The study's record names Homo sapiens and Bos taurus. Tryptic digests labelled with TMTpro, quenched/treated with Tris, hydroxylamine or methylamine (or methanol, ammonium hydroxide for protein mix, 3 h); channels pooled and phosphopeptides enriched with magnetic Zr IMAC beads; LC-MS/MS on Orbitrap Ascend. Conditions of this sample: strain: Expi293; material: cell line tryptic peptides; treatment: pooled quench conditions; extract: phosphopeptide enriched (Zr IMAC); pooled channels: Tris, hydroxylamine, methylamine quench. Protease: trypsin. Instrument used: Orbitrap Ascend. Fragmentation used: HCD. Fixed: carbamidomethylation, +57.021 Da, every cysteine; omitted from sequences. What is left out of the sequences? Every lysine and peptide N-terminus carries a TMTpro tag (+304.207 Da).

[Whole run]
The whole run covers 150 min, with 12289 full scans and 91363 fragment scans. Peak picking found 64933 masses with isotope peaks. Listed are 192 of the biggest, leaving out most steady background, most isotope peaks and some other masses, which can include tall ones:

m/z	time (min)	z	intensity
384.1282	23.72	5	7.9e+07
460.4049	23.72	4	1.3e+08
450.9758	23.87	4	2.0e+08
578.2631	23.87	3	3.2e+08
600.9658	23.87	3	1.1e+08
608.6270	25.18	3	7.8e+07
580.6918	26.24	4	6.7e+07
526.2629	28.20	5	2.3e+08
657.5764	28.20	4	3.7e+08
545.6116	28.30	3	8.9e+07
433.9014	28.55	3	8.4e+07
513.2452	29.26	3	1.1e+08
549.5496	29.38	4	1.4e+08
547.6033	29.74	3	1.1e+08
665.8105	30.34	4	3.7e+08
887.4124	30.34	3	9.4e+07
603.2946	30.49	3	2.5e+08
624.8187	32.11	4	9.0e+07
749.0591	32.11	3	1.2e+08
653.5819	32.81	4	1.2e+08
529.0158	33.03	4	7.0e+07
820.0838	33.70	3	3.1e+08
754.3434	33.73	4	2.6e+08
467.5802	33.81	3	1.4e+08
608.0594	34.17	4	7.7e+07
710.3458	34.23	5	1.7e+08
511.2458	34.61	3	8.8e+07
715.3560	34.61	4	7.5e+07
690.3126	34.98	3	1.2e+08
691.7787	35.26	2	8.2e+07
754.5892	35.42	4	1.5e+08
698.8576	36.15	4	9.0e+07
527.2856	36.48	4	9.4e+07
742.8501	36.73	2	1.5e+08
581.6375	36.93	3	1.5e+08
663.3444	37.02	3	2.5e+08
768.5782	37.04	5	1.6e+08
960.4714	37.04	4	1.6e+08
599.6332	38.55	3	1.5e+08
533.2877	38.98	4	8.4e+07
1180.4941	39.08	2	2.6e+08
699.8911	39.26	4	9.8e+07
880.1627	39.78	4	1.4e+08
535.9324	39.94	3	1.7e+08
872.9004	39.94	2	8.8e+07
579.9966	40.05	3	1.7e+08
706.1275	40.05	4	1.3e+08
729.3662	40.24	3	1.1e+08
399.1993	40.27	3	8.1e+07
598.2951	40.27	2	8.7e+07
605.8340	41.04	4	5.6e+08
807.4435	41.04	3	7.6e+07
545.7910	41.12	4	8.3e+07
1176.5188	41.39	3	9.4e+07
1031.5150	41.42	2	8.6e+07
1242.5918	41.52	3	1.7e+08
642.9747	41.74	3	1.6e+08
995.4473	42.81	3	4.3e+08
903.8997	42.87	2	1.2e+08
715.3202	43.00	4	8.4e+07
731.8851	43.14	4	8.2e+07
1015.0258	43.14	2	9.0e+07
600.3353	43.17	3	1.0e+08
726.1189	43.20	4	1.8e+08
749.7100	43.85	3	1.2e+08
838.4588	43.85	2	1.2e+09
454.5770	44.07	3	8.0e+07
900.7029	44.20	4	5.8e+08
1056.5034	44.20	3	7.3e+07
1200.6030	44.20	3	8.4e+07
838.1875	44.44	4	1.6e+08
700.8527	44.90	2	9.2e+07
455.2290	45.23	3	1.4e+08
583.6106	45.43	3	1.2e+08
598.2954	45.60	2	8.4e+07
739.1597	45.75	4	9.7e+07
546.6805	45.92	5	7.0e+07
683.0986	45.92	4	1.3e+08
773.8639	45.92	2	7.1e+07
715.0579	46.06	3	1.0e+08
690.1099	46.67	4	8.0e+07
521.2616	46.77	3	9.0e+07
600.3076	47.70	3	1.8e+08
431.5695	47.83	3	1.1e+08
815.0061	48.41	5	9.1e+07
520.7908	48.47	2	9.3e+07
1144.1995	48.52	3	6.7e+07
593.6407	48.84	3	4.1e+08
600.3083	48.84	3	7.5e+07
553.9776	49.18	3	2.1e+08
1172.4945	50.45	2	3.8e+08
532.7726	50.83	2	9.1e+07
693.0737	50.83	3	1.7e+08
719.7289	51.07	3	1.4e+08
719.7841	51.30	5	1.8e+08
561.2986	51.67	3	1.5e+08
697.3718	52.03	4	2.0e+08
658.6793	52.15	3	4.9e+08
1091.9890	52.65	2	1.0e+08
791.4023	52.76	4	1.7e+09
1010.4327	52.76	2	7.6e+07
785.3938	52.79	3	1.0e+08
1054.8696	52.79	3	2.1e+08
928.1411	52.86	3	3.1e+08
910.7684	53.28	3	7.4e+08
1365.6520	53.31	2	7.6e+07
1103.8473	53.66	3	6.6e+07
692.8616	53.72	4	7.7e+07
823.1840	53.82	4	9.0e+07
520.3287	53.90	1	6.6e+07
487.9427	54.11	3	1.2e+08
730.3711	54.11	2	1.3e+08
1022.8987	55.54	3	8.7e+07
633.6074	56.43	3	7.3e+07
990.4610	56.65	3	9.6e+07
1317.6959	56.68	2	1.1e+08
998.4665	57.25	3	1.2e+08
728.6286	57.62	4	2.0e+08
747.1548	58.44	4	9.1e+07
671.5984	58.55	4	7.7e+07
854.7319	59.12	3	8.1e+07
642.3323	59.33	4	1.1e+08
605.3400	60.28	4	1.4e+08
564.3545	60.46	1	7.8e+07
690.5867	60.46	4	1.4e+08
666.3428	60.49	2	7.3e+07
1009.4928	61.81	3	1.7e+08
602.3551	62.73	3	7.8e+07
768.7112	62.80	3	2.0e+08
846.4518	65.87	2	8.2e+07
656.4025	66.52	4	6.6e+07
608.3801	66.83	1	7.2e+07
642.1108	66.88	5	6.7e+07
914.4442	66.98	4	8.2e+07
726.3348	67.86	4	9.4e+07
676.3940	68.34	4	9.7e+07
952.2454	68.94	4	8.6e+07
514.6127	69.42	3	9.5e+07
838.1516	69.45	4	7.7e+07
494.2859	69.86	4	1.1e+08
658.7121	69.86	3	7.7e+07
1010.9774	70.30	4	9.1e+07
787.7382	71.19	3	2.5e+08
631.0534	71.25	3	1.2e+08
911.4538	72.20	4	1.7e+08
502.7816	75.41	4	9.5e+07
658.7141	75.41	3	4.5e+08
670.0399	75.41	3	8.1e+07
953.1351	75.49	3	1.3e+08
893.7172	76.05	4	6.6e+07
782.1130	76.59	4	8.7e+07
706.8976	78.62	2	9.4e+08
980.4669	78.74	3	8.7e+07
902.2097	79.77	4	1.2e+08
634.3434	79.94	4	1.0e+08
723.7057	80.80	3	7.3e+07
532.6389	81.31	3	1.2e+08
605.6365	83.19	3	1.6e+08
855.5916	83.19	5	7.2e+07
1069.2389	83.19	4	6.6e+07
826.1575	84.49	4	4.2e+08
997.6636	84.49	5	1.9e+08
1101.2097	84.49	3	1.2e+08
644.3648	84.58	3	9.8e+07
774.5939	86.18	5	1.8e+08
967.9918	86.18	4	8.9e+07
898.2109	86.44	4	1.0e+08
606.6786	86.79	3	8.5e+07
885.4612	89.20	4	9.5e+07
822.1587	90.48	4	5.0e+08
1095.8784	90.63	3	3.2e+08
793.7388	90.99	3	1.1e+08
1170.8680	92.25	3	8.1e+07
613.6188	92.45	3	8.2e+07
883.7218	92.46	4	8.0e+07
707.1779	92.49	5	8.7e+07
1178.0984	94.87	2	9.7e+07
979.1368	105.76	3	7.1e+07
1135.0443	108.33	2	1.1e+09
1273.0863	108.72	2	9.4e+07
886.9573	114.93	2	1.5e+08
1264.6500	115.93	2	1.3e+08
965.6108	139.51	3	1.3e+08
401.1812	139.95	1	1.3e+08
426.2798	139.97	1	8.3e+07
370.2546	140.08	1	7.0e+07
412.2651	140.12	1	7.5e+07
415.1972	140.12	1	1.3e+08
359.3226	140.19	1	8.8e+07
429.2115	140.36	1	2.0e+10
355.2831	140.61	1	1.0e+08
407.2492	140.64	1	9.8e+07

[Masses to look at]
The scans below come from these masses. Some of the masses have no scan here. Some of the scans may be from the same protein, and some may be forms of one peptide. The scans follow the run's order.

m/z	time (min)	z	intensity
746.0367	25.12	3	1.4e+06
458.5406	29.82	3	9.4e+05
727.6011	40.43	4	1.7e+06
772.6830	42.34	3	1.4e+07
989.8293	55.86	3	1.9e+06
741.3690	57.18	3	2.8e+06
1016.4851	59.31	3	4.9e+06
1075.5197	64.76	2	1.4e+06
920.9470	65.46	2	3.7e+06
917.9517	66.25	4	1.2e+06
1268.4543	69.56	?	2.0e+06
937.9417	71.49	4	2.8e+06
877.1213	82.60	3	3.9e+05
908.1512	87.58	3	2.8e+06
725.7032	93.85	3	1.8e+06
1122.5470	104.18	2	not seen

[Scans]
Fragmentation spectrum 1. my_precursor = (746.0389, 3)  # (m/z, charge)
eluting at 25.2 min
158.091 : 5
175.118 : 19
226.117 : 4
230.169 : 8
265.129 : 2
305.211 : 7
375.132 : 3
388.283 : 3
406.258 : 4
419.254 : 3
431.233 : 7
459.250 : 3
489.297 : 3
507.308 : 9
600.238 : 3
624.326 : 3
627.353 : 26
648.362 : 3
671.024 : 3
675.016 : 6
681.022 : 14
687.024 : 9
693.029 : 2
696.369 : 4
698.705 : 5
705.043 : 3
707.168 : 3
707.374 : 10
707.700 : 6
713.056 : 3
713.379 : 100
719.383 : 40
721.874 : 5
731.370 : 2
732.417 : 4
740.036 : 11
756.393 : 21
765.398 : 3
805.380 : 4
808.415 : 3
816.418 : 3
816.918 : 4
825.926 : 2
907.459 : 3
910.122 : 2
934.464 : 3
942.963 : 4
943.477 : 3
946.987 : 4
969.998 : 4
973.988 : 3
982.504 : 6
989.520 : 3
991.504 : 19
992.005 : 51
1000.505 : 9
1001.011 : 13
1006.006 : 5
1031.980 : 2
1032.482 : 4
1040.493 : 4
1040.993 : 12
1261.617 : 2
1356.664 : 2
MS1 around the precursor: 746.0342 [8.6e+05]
Ranked matches:
  TTPQQGASGPGRS(+79.97)PVGQAR (90%)
Protein: Rho guanine nucleotide exchange factor 5 (ARHGEF5, Q12774)
Peaks accounted for:
713.379  precursor-H3PO4^3+
627.353  y6
756.393  b13-H3PO4^2+
175.118  y1
740.036  precursor-H2O^3+
507.308  b2
431.233  y4
305.211  intact tag
982.504  b18-H3PO4^2+
721.874  b12^2+
158.091  y1-NH3
406.258  b1
946.987  b17-H3PO4^2+
805.380  b13^2+
816.918  y17-H3PO4^2+ isotope
696.369  y7-H3PO4
226.117  PQ internal
732.417  b4
816.418  y17-H3PO4^2+
489.297  b2-H2O

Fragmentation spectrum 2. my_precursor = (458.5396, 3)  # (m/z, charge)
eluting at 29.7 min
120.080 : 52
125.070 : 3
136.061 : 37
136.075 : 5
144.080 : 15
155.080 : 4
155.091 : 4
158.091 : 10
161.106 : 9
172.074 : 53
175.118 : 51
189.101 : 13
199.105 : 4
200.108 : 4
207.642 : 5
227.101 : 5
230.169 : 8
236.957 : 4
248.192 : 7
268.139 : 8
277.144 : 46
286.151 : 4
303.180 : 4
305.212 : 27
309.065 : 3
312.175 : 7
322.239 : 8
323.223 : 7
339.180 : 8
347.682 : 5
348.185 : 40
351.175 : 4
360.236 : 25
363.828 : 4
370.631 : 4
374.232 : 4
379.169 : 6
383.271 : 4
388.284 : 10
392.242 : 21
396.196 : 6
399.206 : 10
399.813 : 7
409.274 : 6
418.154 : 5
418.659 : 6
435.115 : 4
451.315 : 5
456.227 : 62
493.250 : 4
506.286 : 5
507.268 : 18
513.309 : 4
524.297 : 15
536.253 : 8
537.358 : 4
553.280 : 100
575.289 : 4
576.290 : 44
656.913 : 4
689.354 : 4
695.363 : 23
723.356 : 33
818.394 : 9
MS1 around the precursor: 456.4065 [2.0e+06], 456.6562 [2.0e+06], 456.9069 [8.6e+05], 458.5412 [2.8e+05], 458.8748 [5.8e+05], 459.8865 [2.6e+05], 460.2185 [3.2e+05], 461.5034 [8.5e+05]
Ranked matches:
  SDS(+79.97)FPGSHR (99%)
Protein: Rho guanine nucleotide exchange factor 5 (ARHGEF5, Q12774)
Peaks accounted for:
553.280  y5
456.227  y4
120.080  immonium F
175.118  y1
277.144  y5^2+
576.290  b3-H3PO4
723.356  b4-H3PO4
305.212  intact tag
392.242  b1
507.268  b2
399.206  y3
158.091  y1-NH3
268.139  y5-H2O^2+
536.253  y5-NH3
312.175  y2
379.169  PGSH internal
155.080  PG internal
200.108  y3^2+

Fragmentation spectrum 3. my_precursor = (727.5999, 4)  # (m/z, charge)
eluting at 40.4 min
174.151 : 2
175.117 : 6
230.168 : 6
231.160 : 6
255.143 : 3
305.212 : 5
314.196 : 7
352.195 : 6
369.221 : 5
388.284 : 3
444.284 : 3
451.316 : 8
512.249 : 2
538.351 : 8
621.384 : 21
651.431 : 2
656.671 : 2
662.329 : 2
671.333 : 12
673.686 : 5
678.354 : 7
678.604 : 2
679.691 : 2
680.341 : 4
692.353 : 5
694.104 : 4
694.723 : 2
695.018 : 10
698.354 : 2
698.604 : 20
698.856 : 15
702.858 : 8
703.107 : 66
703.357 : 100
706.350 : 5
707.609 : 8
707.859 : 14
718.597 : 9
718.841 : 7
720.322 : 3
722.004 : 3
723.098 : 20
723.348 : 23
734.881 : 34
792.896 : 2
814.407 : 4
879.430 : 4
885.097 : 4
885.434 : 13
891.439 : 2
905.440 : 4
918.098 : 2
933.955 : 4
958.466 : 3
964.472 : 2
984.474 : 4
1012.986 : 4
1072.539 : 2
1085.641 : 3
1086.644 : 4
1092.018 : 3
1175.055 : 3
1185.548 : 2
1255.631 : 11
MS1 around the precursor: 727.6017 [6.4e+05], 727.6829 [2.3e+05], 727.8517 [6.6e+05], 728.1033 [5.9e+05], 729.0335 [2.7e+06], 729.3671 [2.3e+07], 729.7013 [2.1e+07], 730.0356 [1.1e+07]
Ranked matches:
  RPS(+79.97)GTGTGPEDGRPSLGSPYGQPPR (95%)
Protein: PDZ and LIM domain protein 4 (PDLIM4, P50479)
Peaks accounted for:
703.357  precursor-H3PO4^4+ isotope
703.107  precursor-H3PO4^4+
734.881  y14^2+
723.348  precursor-NH3^4+
723.098  precursor-H2O^4+
671.333  b11-H3PO4^2+
1255.631  y12
314.196  b3-H3PO4^2+
352.195  y3-NH3
175.117  y1
231.160  b1^2+
305.212  intact tag
369.221  y3
984.474  y19^2+
814.407  y7
905.440  y17^2+
933.955  y18^2+
1012.986  y20^2+
1175.055  y24-H3PO4^2+
958.466  y9
255.143  y2-NH3
1092.018  y22^2+
720.322  b11^2+
512.249  b7-H2O^2+

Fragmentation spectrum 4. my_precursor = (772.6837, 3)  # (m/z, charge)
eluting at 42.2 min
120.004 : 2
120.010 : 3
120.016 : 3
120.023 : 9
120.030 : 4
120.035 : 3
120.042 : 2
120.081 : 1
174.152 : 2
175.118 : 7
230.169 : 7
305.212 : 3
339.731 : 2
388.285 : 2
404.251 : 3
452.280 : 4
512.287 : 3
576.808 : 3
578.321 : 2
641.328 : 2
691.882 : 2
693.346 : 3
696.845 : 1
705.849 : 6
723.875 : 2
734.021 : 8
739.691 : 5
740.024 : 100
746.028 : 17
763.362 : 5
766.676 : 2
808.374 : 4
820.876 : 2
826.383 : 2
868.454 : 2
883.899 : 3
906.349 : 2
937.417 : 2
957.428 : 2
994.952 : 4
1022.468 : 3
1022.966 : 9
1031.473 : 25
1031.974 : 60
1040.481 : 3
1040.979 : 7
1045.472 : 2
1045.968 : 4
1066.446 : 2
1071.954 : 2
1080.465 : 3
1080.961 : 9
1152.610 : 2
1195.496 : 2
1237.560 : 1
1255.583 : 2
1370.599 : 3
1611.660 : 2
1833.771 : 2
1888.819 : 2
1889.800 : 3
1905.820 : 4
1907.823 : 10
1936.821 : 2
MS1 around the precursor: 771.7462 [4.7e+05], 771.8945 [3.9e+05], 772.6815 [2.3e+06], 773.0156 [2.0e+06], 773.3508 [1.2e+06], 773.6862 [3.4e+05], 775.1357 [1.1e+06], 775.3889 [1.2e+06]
Ranked matches:
  FGS(+79.97)DDEEESEEAKR (99%)
Protein: Elongation factor 1-beta (EEF1B2, P24534) (or a close relative)
Peaks accounted for:
740.024  precursor-H3PO4^3+
175.118  y1
705.849  y9^2+
763.362  y10^2+
808.374  b5-H3PO4
452.280  b1
512.287  y6^2+
1022.468  b13-H3PO4^2+
576.808  y7^2+
883.899  y13-H3PO4^2+
305.212  intact tag
693.346  b4-H3PO4
404.251  y4^2+
641.328  y8^2+
339.731  y3^2+
578.321  b3-H3PO4
820.876  y11^2+
766.676  precursor-H2O^3+
937.417  b6-H3PO4
1611.660  b12-H3PO4
1152.610  y7
906.349  b5
1195.496  b8-H3PO4
696.845  y9-H2O^2+
120.081  immonium F

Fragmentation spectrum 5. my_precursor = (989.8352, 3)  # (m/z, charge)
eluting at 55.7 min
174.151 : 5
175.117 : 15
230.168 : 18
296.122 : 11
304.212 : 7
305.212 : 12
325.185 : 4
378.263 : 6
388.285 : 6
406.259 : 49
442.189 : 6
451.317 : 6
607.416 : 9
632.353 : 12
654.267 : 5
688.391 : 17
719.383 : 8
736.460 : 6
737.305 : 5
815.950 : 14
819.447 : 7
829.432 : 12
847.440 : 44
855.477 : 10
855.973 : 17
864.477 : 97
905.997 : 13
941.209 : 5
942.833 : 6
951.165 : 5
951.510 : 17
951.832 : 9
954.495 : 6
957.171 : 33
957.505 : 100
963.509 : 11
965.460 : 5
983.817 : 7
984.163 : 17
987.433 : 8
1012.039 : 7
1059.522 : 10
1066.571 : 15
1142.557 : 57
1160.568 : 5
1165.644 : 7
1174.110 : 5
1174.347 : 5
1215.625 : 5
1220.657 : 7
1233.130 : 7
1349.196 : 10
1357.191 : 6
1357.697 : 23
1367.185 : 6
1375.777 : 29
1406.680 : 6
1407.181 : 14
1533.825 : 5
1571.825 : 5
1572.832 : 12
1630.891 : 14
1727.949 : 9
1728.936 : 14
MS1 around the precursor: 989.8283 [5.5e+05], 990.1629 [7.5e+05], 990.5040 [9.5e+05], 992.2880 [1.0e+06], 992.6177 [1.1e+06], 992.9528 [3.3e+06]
Ranked matches:
  TPESQPDT(+79.97)PPGTPLVSQDEKR (99%)
Protein: Bifunctional polynucleotide phosphatase/kinase (PNKP, Q96T60)
Peaks accounted for:
957.505  precursor-H3PO4^3+ isotope
864.477  y13^2+
1142.557  b8-H3PO4
406.259  b1
847.440  b5
957.171  precursor-H3PO4^3+
1375.777  y9
688.391  y9^2+
855.973  y13-H2O^2+ isotope
1066.571  y6
175.117  y1
815.950  y12^2+
1630.891  y12
905.997  y14-H3PO4^2+
829.432  b5-H2O
305.212  intact tag
632.353  b3
963.509  y15-H3PO4^2+
1059.522  b7
855.477  y13-H2O^2+
607.416  y2
1727.949  y13
719.383  b4
1012.039  y16-H3PO4^2+
1165.644  y7
983.817  precursor-H2O^3+
304.212  y2^2+
819.447  a5
442.189  PESQ internal
378.263  a1
736.460  y3
654.267  PESQPD internal

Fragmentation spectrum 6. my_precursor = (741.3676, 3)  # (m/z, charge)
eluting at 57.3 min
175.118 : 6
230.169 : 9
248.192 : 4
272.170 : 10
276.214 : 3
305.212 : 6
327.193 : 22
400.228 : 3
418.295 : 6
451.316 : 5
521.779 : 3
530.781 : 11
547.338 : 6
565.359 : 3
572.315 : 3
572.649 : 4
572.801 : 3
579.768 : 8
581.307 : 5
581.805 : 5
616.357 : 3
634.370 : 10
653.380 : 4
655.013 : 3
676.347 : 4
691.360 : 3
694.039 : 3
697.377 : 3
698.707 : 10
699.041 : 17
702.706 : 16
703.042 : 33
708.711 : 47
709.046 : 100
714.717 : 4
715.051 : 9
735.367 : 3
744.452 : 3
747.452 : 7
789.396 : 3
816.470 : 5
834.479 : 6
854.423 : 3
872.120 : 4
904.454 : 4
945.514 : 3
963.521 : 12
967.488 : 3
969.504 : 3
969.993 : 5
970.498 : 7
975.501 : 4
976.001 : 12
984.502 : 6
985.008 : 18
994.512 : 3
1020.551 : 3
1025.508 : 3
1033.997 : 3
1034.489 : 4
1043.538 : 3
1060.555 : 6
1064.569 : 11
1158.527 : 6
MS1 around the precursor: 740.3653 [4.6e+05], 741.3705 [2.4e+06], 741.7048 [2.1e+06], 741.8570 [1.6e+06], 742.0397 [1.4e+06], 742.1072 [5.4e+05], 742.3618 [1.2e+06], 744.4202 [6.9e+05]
Ranked matches:
  LESLSETPGPSS(+79.97)PRQPR (90%)
  LESLSETPGPS(+79.97)SPRQPR (10%)
Too few site-determining ions to place the modification firmly.
Protein: Rho guanine nucleotide exchange factor 5 (ARHGEF5, Q12774)
Peaks accounted for (best match):
709.046  precursor-H3PO4^3+ isotope
708.711  precursor-H3PO4^3+
327.193  y5^2+
963.521  b6
530.781  y10-H3PO4^2+
1064.569  b7
272.170  y2
634.370  b3
579.768  y10^2+
747.452  b4
547.338  b2
305.212  intact tag
418.295  b1
175.118  y1
834.479  b5
1060.555  y10-H3PO4
1158.527  y10
581.805  y11-H3PO4^2+ isotope
816.470  b5-H2O
581.307  y11-H3PO4^2+
653.380  y5
975.501  b16-H3PO4^2+
735.367  precursor-H2O^3+
400.228  y3
616.357  b3-H2O
945.514  b6-H2O
789.396  y15-H3PO4^2+

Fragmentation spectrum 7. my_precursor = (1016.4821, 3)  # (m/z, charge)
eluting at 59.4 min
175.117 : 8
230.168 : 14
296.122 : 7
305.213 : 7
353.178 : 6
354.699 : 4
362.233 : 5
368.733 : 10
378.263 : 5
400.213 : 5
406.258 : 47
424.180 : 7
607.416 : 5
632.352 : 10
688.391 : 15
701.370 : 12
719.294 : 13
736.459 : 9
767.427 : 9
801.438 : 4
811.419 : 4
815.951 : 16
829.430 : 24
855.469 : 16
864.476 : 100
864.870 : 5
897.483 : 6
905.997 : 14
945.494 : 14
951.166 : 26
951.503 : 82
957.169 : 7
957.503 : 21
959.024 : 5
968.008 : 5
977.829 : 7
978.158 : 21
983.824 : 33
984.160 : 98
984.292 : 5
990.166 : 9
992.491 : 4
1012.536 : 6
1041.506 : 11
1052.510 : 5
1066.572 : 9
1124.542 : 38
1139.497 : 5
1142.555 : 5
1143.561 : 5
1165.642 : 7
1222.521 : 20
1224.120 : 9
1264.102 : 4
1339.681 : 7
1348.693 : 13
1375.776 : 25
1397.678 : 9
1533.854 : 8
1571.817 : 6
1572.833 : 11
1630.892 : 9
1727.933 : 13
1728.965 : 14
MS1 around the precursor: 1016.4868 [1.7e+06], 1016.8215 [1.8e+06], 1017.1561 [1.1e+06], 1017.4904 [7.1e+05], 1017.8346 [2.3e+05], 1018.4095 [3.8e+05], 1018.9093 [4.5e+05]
Compared with scan 5, the neutral mass is about 79.94 Da heavier. Shared peaks include that scan's y6, y7, y9, y9^2+, y12, y12^2+, y13 and y13^2+.
Ranked matches:
  TPES(+79.97)QPDT(+79.97)PPGTPLVSQDEKR (99%)
Protein: Bifunctional polynucleotide phosphatase/kinase (PNKP, Q96T60)
Peaks accounted for:
864.476  y13^2+
984.160  precursor-H3PO4^3+ isotope
406.258  b1
983.824  precursor-H3PO4^3+
1375.776  y9
829.430  b5-H3PO4
1222.521  b8-H3PO4
815.951  y12^2+
855.469  y13-H2O^2+
688.391  y9^2+
905.997  y14-H3PO4^2+
1727.933  y13
701.370  b4-H3PO4
1041.506  b7-H3PO4
632.352  b3
368.733  y3^2+
736.459  y3
1630.892  y12
767.427  y11^2+
1066.572  y6
175.117  y1
1533.854  y11
1165.642  y7
305.213  intact tag
353.178  PPGT internal
607.416  y2
378.263  a1
1052.510  y16-NH3^2+

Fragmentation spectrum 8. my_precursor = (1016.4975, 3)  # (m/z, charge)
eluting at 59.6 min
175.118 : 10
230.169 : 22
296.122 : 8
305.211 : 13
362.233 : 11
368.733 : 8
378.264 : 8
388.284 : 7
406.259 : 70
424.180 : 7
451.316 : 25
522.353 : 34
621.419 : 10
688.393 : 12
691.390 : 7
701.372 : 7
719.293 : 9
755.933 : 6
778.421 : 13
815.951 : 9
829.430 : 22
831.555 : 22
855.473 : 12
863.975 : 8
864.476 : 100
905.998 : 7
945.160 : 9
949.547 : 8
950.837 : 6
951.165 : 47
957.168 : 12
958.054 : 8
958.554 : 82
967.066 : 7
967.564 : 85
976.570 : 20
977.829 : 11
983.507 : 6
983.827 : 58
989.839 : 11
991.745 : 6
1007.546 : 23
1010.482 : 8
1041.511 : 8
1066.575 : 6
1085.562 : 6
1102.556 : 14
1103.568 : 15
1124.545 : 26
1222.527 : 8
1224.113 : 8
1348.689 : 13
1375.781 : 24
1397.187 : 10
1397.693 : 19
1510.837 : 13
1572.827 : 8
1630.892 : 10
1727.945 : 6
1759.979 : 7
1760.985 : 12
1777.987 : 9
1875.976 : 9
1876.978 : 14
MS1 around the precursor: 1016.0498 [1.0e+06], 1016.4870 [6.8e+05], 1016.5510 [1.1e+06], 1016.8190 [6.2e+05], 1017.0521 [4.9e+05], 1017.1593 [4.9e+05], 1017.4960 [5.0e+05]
Same precursor as scan 7 and at about the same time. Shared peaks include scan 7's y3^2+, y6, y9, y9^2+, y12, y12^2+, y13 and y13^2+.
Ranked matches:
  TPES(+79.97)QPDT(+79.97)PPGTPLVSQDEKR (90%)
Protein: Bifunctional polynucleotide phosphatase/kinase (PNKP, Q96T60)
Peaks accounted for:
864.476  y13^2+
406.259  b1
983.827  precursor-H3PO4^3+
1375.781  y9
829.430  b5-H3PO4
305.211  intact tag
688.393  y9^2+
855.473  y13-H2O^2+
175.118  y1
1630.892  y12
815.951  y12^2+
378.264  a1
1010.482  precursor-H2O^3+
368.733  y3^2+
1041.511  b7-H3PO4
1222.527  b8-H3PO4
905.998  y14-H3PO4^2+
701.372  b4-H3PO4
1727.945  y13
1066.575  y6

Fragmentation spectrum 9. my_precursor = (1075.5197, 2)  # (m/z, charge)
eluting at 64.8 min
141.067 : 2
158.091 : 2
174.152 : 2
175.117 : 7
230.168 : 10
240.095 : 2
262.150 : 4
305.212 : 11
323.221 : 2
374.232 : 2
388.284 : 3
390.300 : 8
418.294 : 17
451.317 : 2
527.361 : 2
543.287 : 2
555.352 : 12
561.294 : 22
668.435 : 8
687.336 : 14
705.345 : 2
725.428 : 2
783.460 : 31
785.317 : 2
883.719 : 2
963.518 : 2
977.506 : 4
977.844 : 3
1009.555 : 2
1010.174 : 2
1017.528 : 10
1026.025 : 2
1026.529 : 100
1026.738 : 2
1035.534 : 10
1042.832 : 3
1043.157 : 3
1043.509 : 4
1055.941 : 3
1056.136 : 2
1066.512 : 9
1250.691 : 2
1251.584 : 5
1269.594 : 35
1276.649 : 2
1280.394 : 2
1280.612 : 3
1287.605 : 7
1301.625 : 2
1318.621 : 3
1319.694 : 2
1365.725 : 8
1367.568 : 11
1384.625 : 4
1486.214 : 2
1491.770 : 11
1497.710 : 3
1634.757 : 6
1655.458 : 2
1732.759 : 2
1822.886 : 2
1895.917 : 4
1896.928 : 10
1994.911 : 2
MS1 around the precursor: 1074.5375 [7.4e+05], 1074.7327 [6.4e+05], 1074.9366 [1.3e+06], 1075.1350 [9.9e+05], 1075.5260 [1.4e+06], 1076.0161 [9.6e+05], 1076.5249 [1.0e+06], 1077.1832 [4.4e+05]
Ranked matches:
  IHIDPEIQDGS(+79.97)PTTSR (99%)
Protein: PDZ and LIM domain protein 4 (PDLIM4, P50479)
Peaks accounted for:
1026.529  precursor-H3PO4^2+
1269.594  y12-H3PO4
783.460  b4
561.294  y5
418.294  b1
687.336  y7-H3PO4
555.352  b2
1491.770  b11-H3PO4
1367.568  y12
305.212  intact tag
1066.512  precursor-H2O^2+
390.300  a1
1365.725  b9
668.435  b3
175.117  y1
1634.757  y15-H3PO4
1384.625  y13-H3PO4
262.150  y2
1043.509  y10-H3PO4
1497.710  y14-H3PO4
1009.555  b6
785.317  y7
158.091  y1-NH3
543.287  y5-H2O
1250.691  b8
527.361  a2

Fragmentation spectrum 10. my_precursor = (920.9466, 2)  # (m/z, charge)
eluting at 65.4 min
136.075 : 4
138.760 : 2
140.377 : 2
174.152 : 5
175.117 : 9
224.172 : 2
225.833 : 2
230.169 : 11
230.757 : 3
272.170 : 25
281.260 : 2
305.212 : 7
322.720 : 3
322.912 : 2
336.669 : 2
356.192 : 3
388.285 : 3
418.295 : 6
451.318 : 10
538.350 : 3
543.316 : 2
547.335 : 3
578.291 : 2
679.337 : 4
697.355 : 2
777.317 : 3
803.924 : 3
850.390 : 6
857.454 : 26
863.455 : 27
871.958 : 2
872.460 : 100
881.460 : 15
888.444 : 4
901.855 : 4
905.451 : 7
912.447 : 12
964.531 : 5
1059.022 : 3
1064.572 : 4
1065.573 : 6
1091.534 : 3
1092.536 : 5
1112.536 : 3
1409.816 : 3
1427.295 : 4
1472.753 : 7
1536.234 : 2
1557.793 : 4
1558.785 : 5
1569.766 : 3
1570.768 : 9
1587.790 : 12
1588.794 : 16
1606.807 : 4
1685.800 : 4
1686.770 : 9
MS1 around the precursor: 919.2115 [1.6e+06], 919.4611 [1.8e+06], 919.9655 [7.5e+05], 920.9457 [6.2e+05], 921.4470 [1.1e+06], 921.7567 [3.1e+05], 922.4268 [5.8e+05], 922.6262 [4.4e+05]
Against scan 6, this peptide measures about 381.20 Da lighter. Recurring here: that scan's b1, b2, b7, y1 and y2. Shifted by that mass: that scan's y10 to 777.317 (y7 here).
Ranked matches:
  LESLSETPGPSS(+79.97)PR (80%)
  LESLSETPGPS(+79.97)SPR (10%)
Too few site-determining ions to place the modification firmly.
Protein: Rho guanine nucleotide exchange factor 5 (ARHGEF5, Q12774)
Peaks accounted for (best match):
272.170  y2
175.117  y1
305.212  intact tag
418.295  b1
1064.572  b7
547.335  b2
777.317  y7
871.958  precursor-H3PO4^2+

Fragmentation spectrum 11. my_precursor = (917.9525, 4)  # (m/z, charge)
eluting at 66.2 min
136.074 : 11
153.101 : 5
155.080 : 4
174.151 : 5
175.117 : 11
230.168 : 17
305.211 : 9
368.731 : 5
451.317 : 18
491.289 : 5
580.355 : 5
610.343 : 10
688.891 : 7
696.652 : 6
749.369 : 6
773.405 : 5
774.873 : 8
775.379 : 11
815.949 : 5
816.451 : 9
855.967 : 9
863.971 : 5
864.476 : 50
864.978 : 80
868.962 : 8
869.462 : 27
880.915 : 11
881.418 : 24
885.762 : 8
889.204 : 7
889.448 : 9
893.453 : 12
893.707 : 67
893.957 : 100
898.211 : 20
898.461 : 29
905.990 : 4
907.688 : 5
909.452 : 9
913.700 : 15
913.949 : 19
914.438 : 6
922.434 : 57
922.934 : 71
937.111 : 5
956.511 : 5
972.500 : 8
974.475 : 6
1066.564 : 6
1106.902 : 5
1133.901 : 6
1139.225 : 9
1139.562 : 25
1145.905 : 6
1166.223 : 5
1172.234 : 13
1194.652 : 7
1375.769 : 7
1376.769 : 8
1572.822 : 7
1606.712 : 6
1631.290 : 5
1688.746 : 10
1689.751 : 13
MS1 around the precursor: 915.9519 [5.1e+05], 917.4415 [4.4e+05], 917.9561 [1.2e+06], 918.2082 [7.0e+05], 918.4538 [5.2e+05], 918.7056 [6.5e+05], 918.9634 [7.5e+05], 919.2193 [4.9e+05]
Relative to scan 8, this peptide measures about 621.31 Da heavier. The peaks in common include that scan's y1, y3^2+, y6, y9, y12^2+ and y13^2+.
Ranked matches:
  WEETRTPESQPDT(+79.97)PPGTPLVSQDEKR (90%)
Protein: Bifunctional polynucleotide phosphatase/kinase (PNKP, Q96T60)
Peaks accounted for:
864.978  y13^2+ isotope
922.934  b13-H3PO4^2+ isotope
922.434  b13-H3PO4^2+
864.476  y13^2+
913.949  precursor-NH3^4+ isotope
913.700  precursor-NH3^4+
893.453  precursor-H3PO4^4+
175.117  y1
775.379  b10^2+ isotope
880.915  b12^2+
816.451  y12^2+ isotope
305.211  intact tag
855.967  y13-NH3^2+
774.873  b10^2+
1376.769  y9 isotope
1375.769  y9
749.369  b3
1066.564  y6
815.949  y12^2+
368.731  y3^2+
491.289  b1
905.990  y14-H3PO4^2+

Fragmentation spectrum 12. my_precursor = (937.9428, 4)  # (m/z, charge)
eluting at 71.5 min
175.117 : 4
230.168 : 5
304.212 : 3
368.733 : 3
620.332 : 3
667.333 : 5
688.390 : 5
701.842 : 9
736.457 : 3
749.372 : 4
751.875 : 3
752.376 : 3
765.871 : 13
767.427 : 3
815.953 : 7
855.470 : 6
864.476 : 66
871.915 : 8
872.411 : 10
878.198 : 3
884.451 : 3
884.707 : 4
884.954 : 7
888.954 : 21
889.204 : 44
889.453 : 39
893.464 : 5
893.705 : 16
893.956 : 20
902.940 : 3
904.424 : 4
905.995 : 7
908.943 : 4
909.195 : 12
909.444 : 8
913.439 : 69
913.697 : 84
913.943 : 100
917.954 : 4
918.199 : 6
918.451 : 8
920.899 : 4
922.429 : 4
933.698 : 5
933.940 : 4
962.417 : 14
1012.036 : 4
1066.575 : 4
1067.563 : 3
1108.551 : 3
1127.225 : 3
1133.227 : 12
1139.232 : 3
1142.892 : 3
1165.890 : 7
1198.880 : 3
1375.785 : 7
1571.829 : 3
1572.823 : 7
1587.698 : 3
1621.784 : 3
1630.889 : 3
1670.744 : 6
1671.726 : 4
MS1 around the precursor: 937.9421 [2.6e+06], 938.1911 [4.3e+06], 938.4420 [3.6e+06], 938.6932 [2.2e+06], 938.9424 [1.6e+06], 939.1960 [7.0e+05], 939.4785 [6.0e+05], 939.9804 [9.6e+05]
Relative to scan 11, the neutral mass is about 79.96 Da heavier. The peaks in common include that scan's b3, y1, y3^2+, y6, y9, y12^2+ and y13^2+. Moved by the same mass, divided by the ion's charge: scan 11's b12^2+ to 920.899.
Ranked matches:
  WEETRTPES(+79.97)QPDT(+79.97)PPGTPLVSQDEKR (80%)
  WEETRT(+79.97)PESQPDT(+79.97)PPGTPLVSQDEKR (15%)
  WEET(+79.97)RTPESQPDT(+79.97)PPGTPLVSQDEKR (5%)
Too few site-determining ions to place the modification firmly.
Protein: Bifunctional polynucleotide phosphatase/kinase (PNKP, Q96T60)
Peaks accounted for (best match):
913.943  precursor-H3PO4^4+ 2nd isotope
913.697  precursor-H3PO4^4+ isotope
913.439  precursor-H3PO4^4+
864.476  y13^2+
962.417  b13-H3PO4^2+
765.871  b10-H3PO4^2+
872.411  b12-H3PO4^2+ isotope
701.842  b9-H3PO4^2+
871.915  b12-H3PO4^2+
1375.785  y9
905.995  y14-H3PO4^2+
815.953  y12^2+
855.470  y13-H2O^2+
667.333  b8^2+
688.390  y9^2+
1066.575  y6
920.899  b12^2+
749.372  b3
175.117  y1
1012.036  y16-H3PO4^2+
304.212  y2^2+
736.457  y3
368.733  y3^2+
620.332  b2
767.427  y11^2+
1630.889  y12

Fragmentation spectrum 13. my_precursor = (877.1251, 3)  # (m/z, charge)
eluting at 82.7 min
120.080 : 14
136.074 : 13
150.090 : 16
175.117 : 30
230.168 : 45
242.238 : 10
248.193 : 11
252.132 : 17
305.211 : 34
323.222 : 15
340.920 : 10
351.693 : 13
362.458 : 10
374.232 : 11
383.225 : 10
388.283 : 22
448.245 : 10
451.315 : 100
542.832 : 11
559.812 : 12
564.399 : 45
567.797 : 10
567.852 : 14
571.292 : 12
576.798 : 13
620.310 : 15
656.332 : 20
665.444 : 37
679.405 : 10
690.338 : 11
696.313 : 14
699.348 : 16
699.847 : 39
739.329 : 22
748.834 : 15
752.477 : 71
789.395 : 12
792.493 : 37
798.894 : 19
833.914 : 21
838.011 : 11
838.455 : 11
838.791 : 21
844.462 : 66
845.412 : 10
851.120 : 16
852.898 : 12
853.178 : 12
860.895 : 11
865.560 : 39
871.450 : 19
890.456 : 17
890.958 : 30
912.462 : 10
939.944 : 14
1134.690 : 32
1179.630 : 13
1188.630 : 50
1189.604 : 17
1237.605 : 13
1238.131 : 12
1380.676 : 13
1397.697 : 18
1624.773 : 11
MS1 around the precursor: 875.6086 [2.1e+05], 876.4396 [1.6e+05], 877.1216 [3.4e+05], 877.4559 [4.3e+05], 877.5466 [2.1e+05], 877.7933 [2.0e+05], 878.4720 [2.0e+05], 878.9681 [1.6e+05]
Ranked matches:
  S(+79.97)GRDYSTVSASPTALSTLK (80%)
  SGRDYS(+79.97)TVSASPTALSTLK (10%)
  SGRDYST(+79.97)VSASPTALSTLK (5%)
Too few site-determining ions to place the modification firmly.
Protein: Rho guanine nucleotide exchange factor 5 (ARHGEF5, Q12774)
Peaks accounted for (best match):
451.315  y1
752.477  y4
844.462  precursor-H3PO4^3+
564.399  y2
865.560  y5
665.444  y3
305.211  intact tag
1134.690  y8
890.958  b15-H3PO4^2+ isotope
739.329  b11-H2O^2+
833.914  b14-H3PO4^2+
871.450  precursor-NH3^3+
1397.697  b11-H3PO4
890.456  b15-H3PO4^2+
699.348  b11-H3PO4^2+
620.310  b9-H3PO4^2+
696.313  b10-NH3^2+
567.852  y8^2+
351.693  b4-H3PO4^2+
576.798  b8-H3PO4^2+
136.074  immonium Y
383.225  PTAL internal

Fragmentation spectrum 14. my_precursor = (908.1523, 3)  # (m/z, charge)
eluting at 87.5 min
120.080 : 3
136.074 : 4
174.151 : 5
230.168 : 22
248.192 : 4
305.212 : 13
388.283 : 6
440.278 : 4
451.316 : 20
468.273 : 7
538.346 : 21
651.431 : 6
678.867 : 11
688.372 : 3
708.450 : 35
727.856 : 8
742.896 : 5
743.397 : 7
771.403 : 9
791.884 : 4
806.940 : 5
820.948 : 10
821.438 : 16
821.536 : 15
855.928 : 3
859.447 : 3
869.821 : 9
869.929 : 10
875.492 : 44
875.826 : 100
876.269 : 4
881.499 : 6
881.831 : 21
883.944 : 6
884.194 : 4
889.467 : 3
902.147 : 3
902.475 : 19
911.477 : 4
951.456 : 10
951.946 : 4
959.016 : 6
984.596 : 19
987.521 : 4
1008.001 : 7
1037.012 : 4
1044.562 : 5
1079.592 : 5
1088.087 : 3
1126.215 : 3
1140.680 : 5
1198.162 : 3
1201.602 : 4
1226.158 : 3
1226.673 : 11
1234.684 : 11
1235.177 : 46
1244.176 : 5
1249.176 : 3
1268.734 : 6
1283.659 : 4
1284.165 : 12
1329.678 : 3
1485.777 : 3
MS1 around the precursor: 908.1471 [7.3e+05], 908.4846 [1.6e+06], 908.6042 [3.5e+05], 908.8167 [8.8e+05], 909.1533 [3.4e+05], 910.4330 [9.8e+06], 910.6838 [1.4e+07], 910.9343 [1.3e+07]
Ranked matches:
  YGS(+79.97)KNTDQGVYLGLSK (65%)
  YGSKNT(+79.97)DQGVYLGLSK (35%)
Too few site-determining ions to place the modification firmly.
Protein: Syntaxin-5 (STX5, Q13190)
Peaks accounted for (best match):
875.826  precursor-H3PO4^3+ isotope
875.492  precursor-H3PO4^3+
708.450  y4
538.346  y2
451.316  y1
902.475  precursor-NH3^3+
984.596  y6
821.536  y5
305.212  intact tag
678.867  b7-H3PO4^2+
951.456  b11^2+
820.948  b10-H3PO4^2+
869.929  b10^2+
771.403  b9-H3PO4^2+
727.856  b7^2+
1008.001  b12^2+
468.273  b1
743.397  b8-H3PO4^2+ isotope
651.431  y3
1268.734  y9
959.016  b12-H3PO4^2+
1140.680  y8
742.896  b8-H3PO4^2+
136.074  immonium Y
791.884  b8^2+
987.521  b13-H3PO4^2+
440.278  a1
902.147  precursor-H2O^3+

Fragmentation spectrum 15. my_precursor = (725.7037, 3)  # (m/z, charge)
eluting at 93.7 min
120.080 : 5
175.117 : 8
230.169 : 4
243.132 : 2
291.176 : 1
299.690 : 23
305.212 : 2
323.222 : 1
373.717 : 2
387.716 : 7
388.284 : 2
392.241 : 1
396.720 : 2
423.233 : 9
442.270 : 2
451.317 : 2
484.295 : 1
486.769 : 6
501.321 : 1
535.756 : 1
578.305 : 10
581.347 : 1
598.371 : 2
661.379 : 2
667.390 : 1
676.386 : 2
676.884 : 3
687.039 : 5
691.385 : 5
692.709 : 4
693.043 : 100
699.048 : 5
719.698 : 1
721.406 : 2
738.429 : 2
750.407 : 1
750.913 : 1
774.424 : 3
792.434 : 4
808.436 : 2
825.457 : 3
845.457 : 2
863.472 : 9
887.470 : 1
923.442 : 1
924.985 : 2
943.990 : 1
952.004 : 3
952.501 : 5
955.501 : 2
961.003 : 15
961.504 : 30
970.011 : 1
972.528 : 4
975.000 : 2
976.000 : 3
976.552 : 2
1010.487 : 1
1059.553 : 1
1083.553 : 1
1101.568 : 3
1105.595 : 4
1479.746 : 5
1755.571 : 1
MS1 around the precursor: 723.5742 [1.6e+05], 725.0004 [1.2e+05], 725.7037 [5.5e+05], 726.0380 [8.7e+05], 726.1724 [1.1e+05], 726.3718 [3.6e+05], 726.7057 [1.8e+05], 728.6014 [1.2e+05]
Ranked matches:
  SGELTALEFSAS(+79.97)PGLRR (98%)
Protein: Rho guanine nucleotide exchange factor 5 (ARHGEF5, Q12774)
Peaks accounted for:
693.043  precursor-H3PO4^3+
299.690  y5^2+
578.305  b3
863.472  b6
175.117  y1
486.769  y9-H3PO4^2+
120.080  immonium F
952.501  b16-H3PO4^2+ isotope
1479.746  b12-H3PO4
691.385  b4
792.434  b5
1105.595  b8
972.528  y9-H3PO4
774.424  b5-H2O
952.004  b16-H3PO4^2+
1101.568  y10-H3PO4
825.457  y8-H3PO4
243.132  EL internal
305.212  intact tag
738.429  y7-H3PO4
598.371  y5
845.457  b6-H2O
976.552  b7
501.321  y4
535.756  y9^2+
750.913  y14-H3PO4^2+ isotope
392.241  b1
719.698  precursor-H2O^3+
291.176  y5-NH3^2+
750.407  y14-H3PO4^2+
484.295  y4-NH3
581.347  y5-NH3
923.442  y8
667.390  y6-H3PO4

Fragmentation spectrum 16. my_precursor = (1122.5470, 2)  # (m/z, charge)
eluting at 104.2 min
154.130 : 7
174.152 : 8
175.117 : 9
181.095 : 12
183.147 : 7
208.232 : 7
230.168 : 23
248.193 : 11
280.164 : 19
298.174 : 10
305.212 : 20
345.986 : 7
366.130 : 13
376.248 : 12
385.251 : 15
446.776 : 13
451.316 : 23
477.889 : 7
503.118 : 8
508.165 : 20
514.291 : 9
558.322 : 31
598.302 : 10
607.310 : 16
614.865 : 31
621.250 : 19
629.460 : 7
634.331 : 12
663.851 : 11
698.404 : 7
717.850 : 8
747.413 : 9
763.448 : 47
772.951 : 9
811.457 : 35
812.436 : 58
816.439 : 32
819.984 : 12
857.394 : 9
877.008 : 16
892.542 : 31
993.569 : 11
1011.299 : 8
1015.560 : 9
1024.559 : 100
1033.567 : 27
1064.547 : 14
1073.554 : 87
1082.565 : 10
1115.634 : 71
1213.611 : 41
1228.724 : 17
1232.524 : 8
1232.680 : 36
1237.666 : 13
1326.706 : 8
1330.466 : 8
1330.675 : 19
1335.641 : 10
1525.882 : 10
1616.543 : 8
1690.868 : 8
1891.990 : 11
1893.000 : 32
Ranked matches:
  AEELS(+79.97)PAALS(+79.97)PSLEPIR (99%)
Protein: Rho guanine nucleotide exchange factor 5 (ARHGEF5, Q12774)
Peaks accounted for:
1073.554  precursor-H3PO4^2+
1232.680  y12-H3PO4
811.457  y7
816.439  b5-H3PO4
305.212  intact tag
280.164  PSL-H2O internal
1330.675  y12
385.251  y3
634.331  b3
376.248  b1
993.569  y9-H3PO4
298.174  PSL internal
1335.641  b10-H3PO4
514.291  y4
747.413  b4
175.117  y1

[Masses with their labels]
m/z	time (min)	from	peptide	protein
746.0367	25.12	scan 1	TTPQQGASGPGRS(+79.97)PVGQAR	ARHGEF5
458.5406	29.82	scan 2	SDS(+79.97)FPGSHR	ARHGEF5
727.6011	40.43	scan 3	RPS(+79.97)GTGTGPEDGRPSLGSPYGQPPR	PDLIM4
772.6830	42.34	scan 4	FGS(+79.97)DDEEESEEAKR	EEF1B2 (or a close relative)
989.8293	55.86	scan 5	TPESQPDT(+79.97)PPGTPLVSQDEKR	PNKP
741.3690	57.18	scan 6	LESLSETPGPSS(+79.97)PRQPR (site uncertain)	ARHGEF5
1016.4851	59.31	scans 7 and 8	TPES(+79.97)QPDT(+79.97)PPGTPLVSQDEKR	PNKP
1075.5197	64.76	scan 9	IHIDPEIQDGS(+79.97)PTTSR	PDLIM4
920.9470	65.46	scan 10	LESLSETPGPSS(+79.97)PR (site uncertain)	ARHGEF5
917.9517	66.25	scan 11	WEETRTPESQPDT(+79.97)PPGTPLVSQDEKR	PNKP
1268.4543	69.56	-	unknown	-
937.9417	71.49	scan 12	WEETRTPES(+79.97)QPDT(+79.97)PPGTPLVSQDEKR (site uncertain)	PNKP
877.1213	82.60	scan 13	S(+79.97)GRDYSTVSASPTALSTLK (site uncertain)	ARHGEF5
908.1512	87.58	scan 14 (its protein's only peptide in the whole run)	YGS(+79.97)KNTDQGVYLGLSK (site uncertain)	STX5 (rests on one peptide)
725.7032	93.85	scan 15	SGELTALEFSAS(+79.97)PGLRR	ARHGEF5
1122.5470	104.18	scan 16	AEELS(+79.97)PAALS(+79.97)PSLEPIR	ARHGEF5

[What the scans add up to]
- Scans 1, 2, 6, 10, 13, 15 and 16: 7 peptides of Rho guanine nucleotide exchange factor 5 (ARHGEF5, Q12774). These scans cover residues 441-457, 604-612, 652-670, 971-989, 1115-1131 and 1394-1410 of its 1597 residues.
- Scans 3 and 9: 2 peptides of PDZ and LIM domain protein 4 (PDLIM4, P50479). These scans cover residues 102-142 of its 330 residues.
- Scans 5, 7, 8, 11 and 12: 2 peptides of Bifunctional polynucleotide phosphatase/kinase (PNKP, Q96T60). These scans cover residues 106-131 of its 521 residues.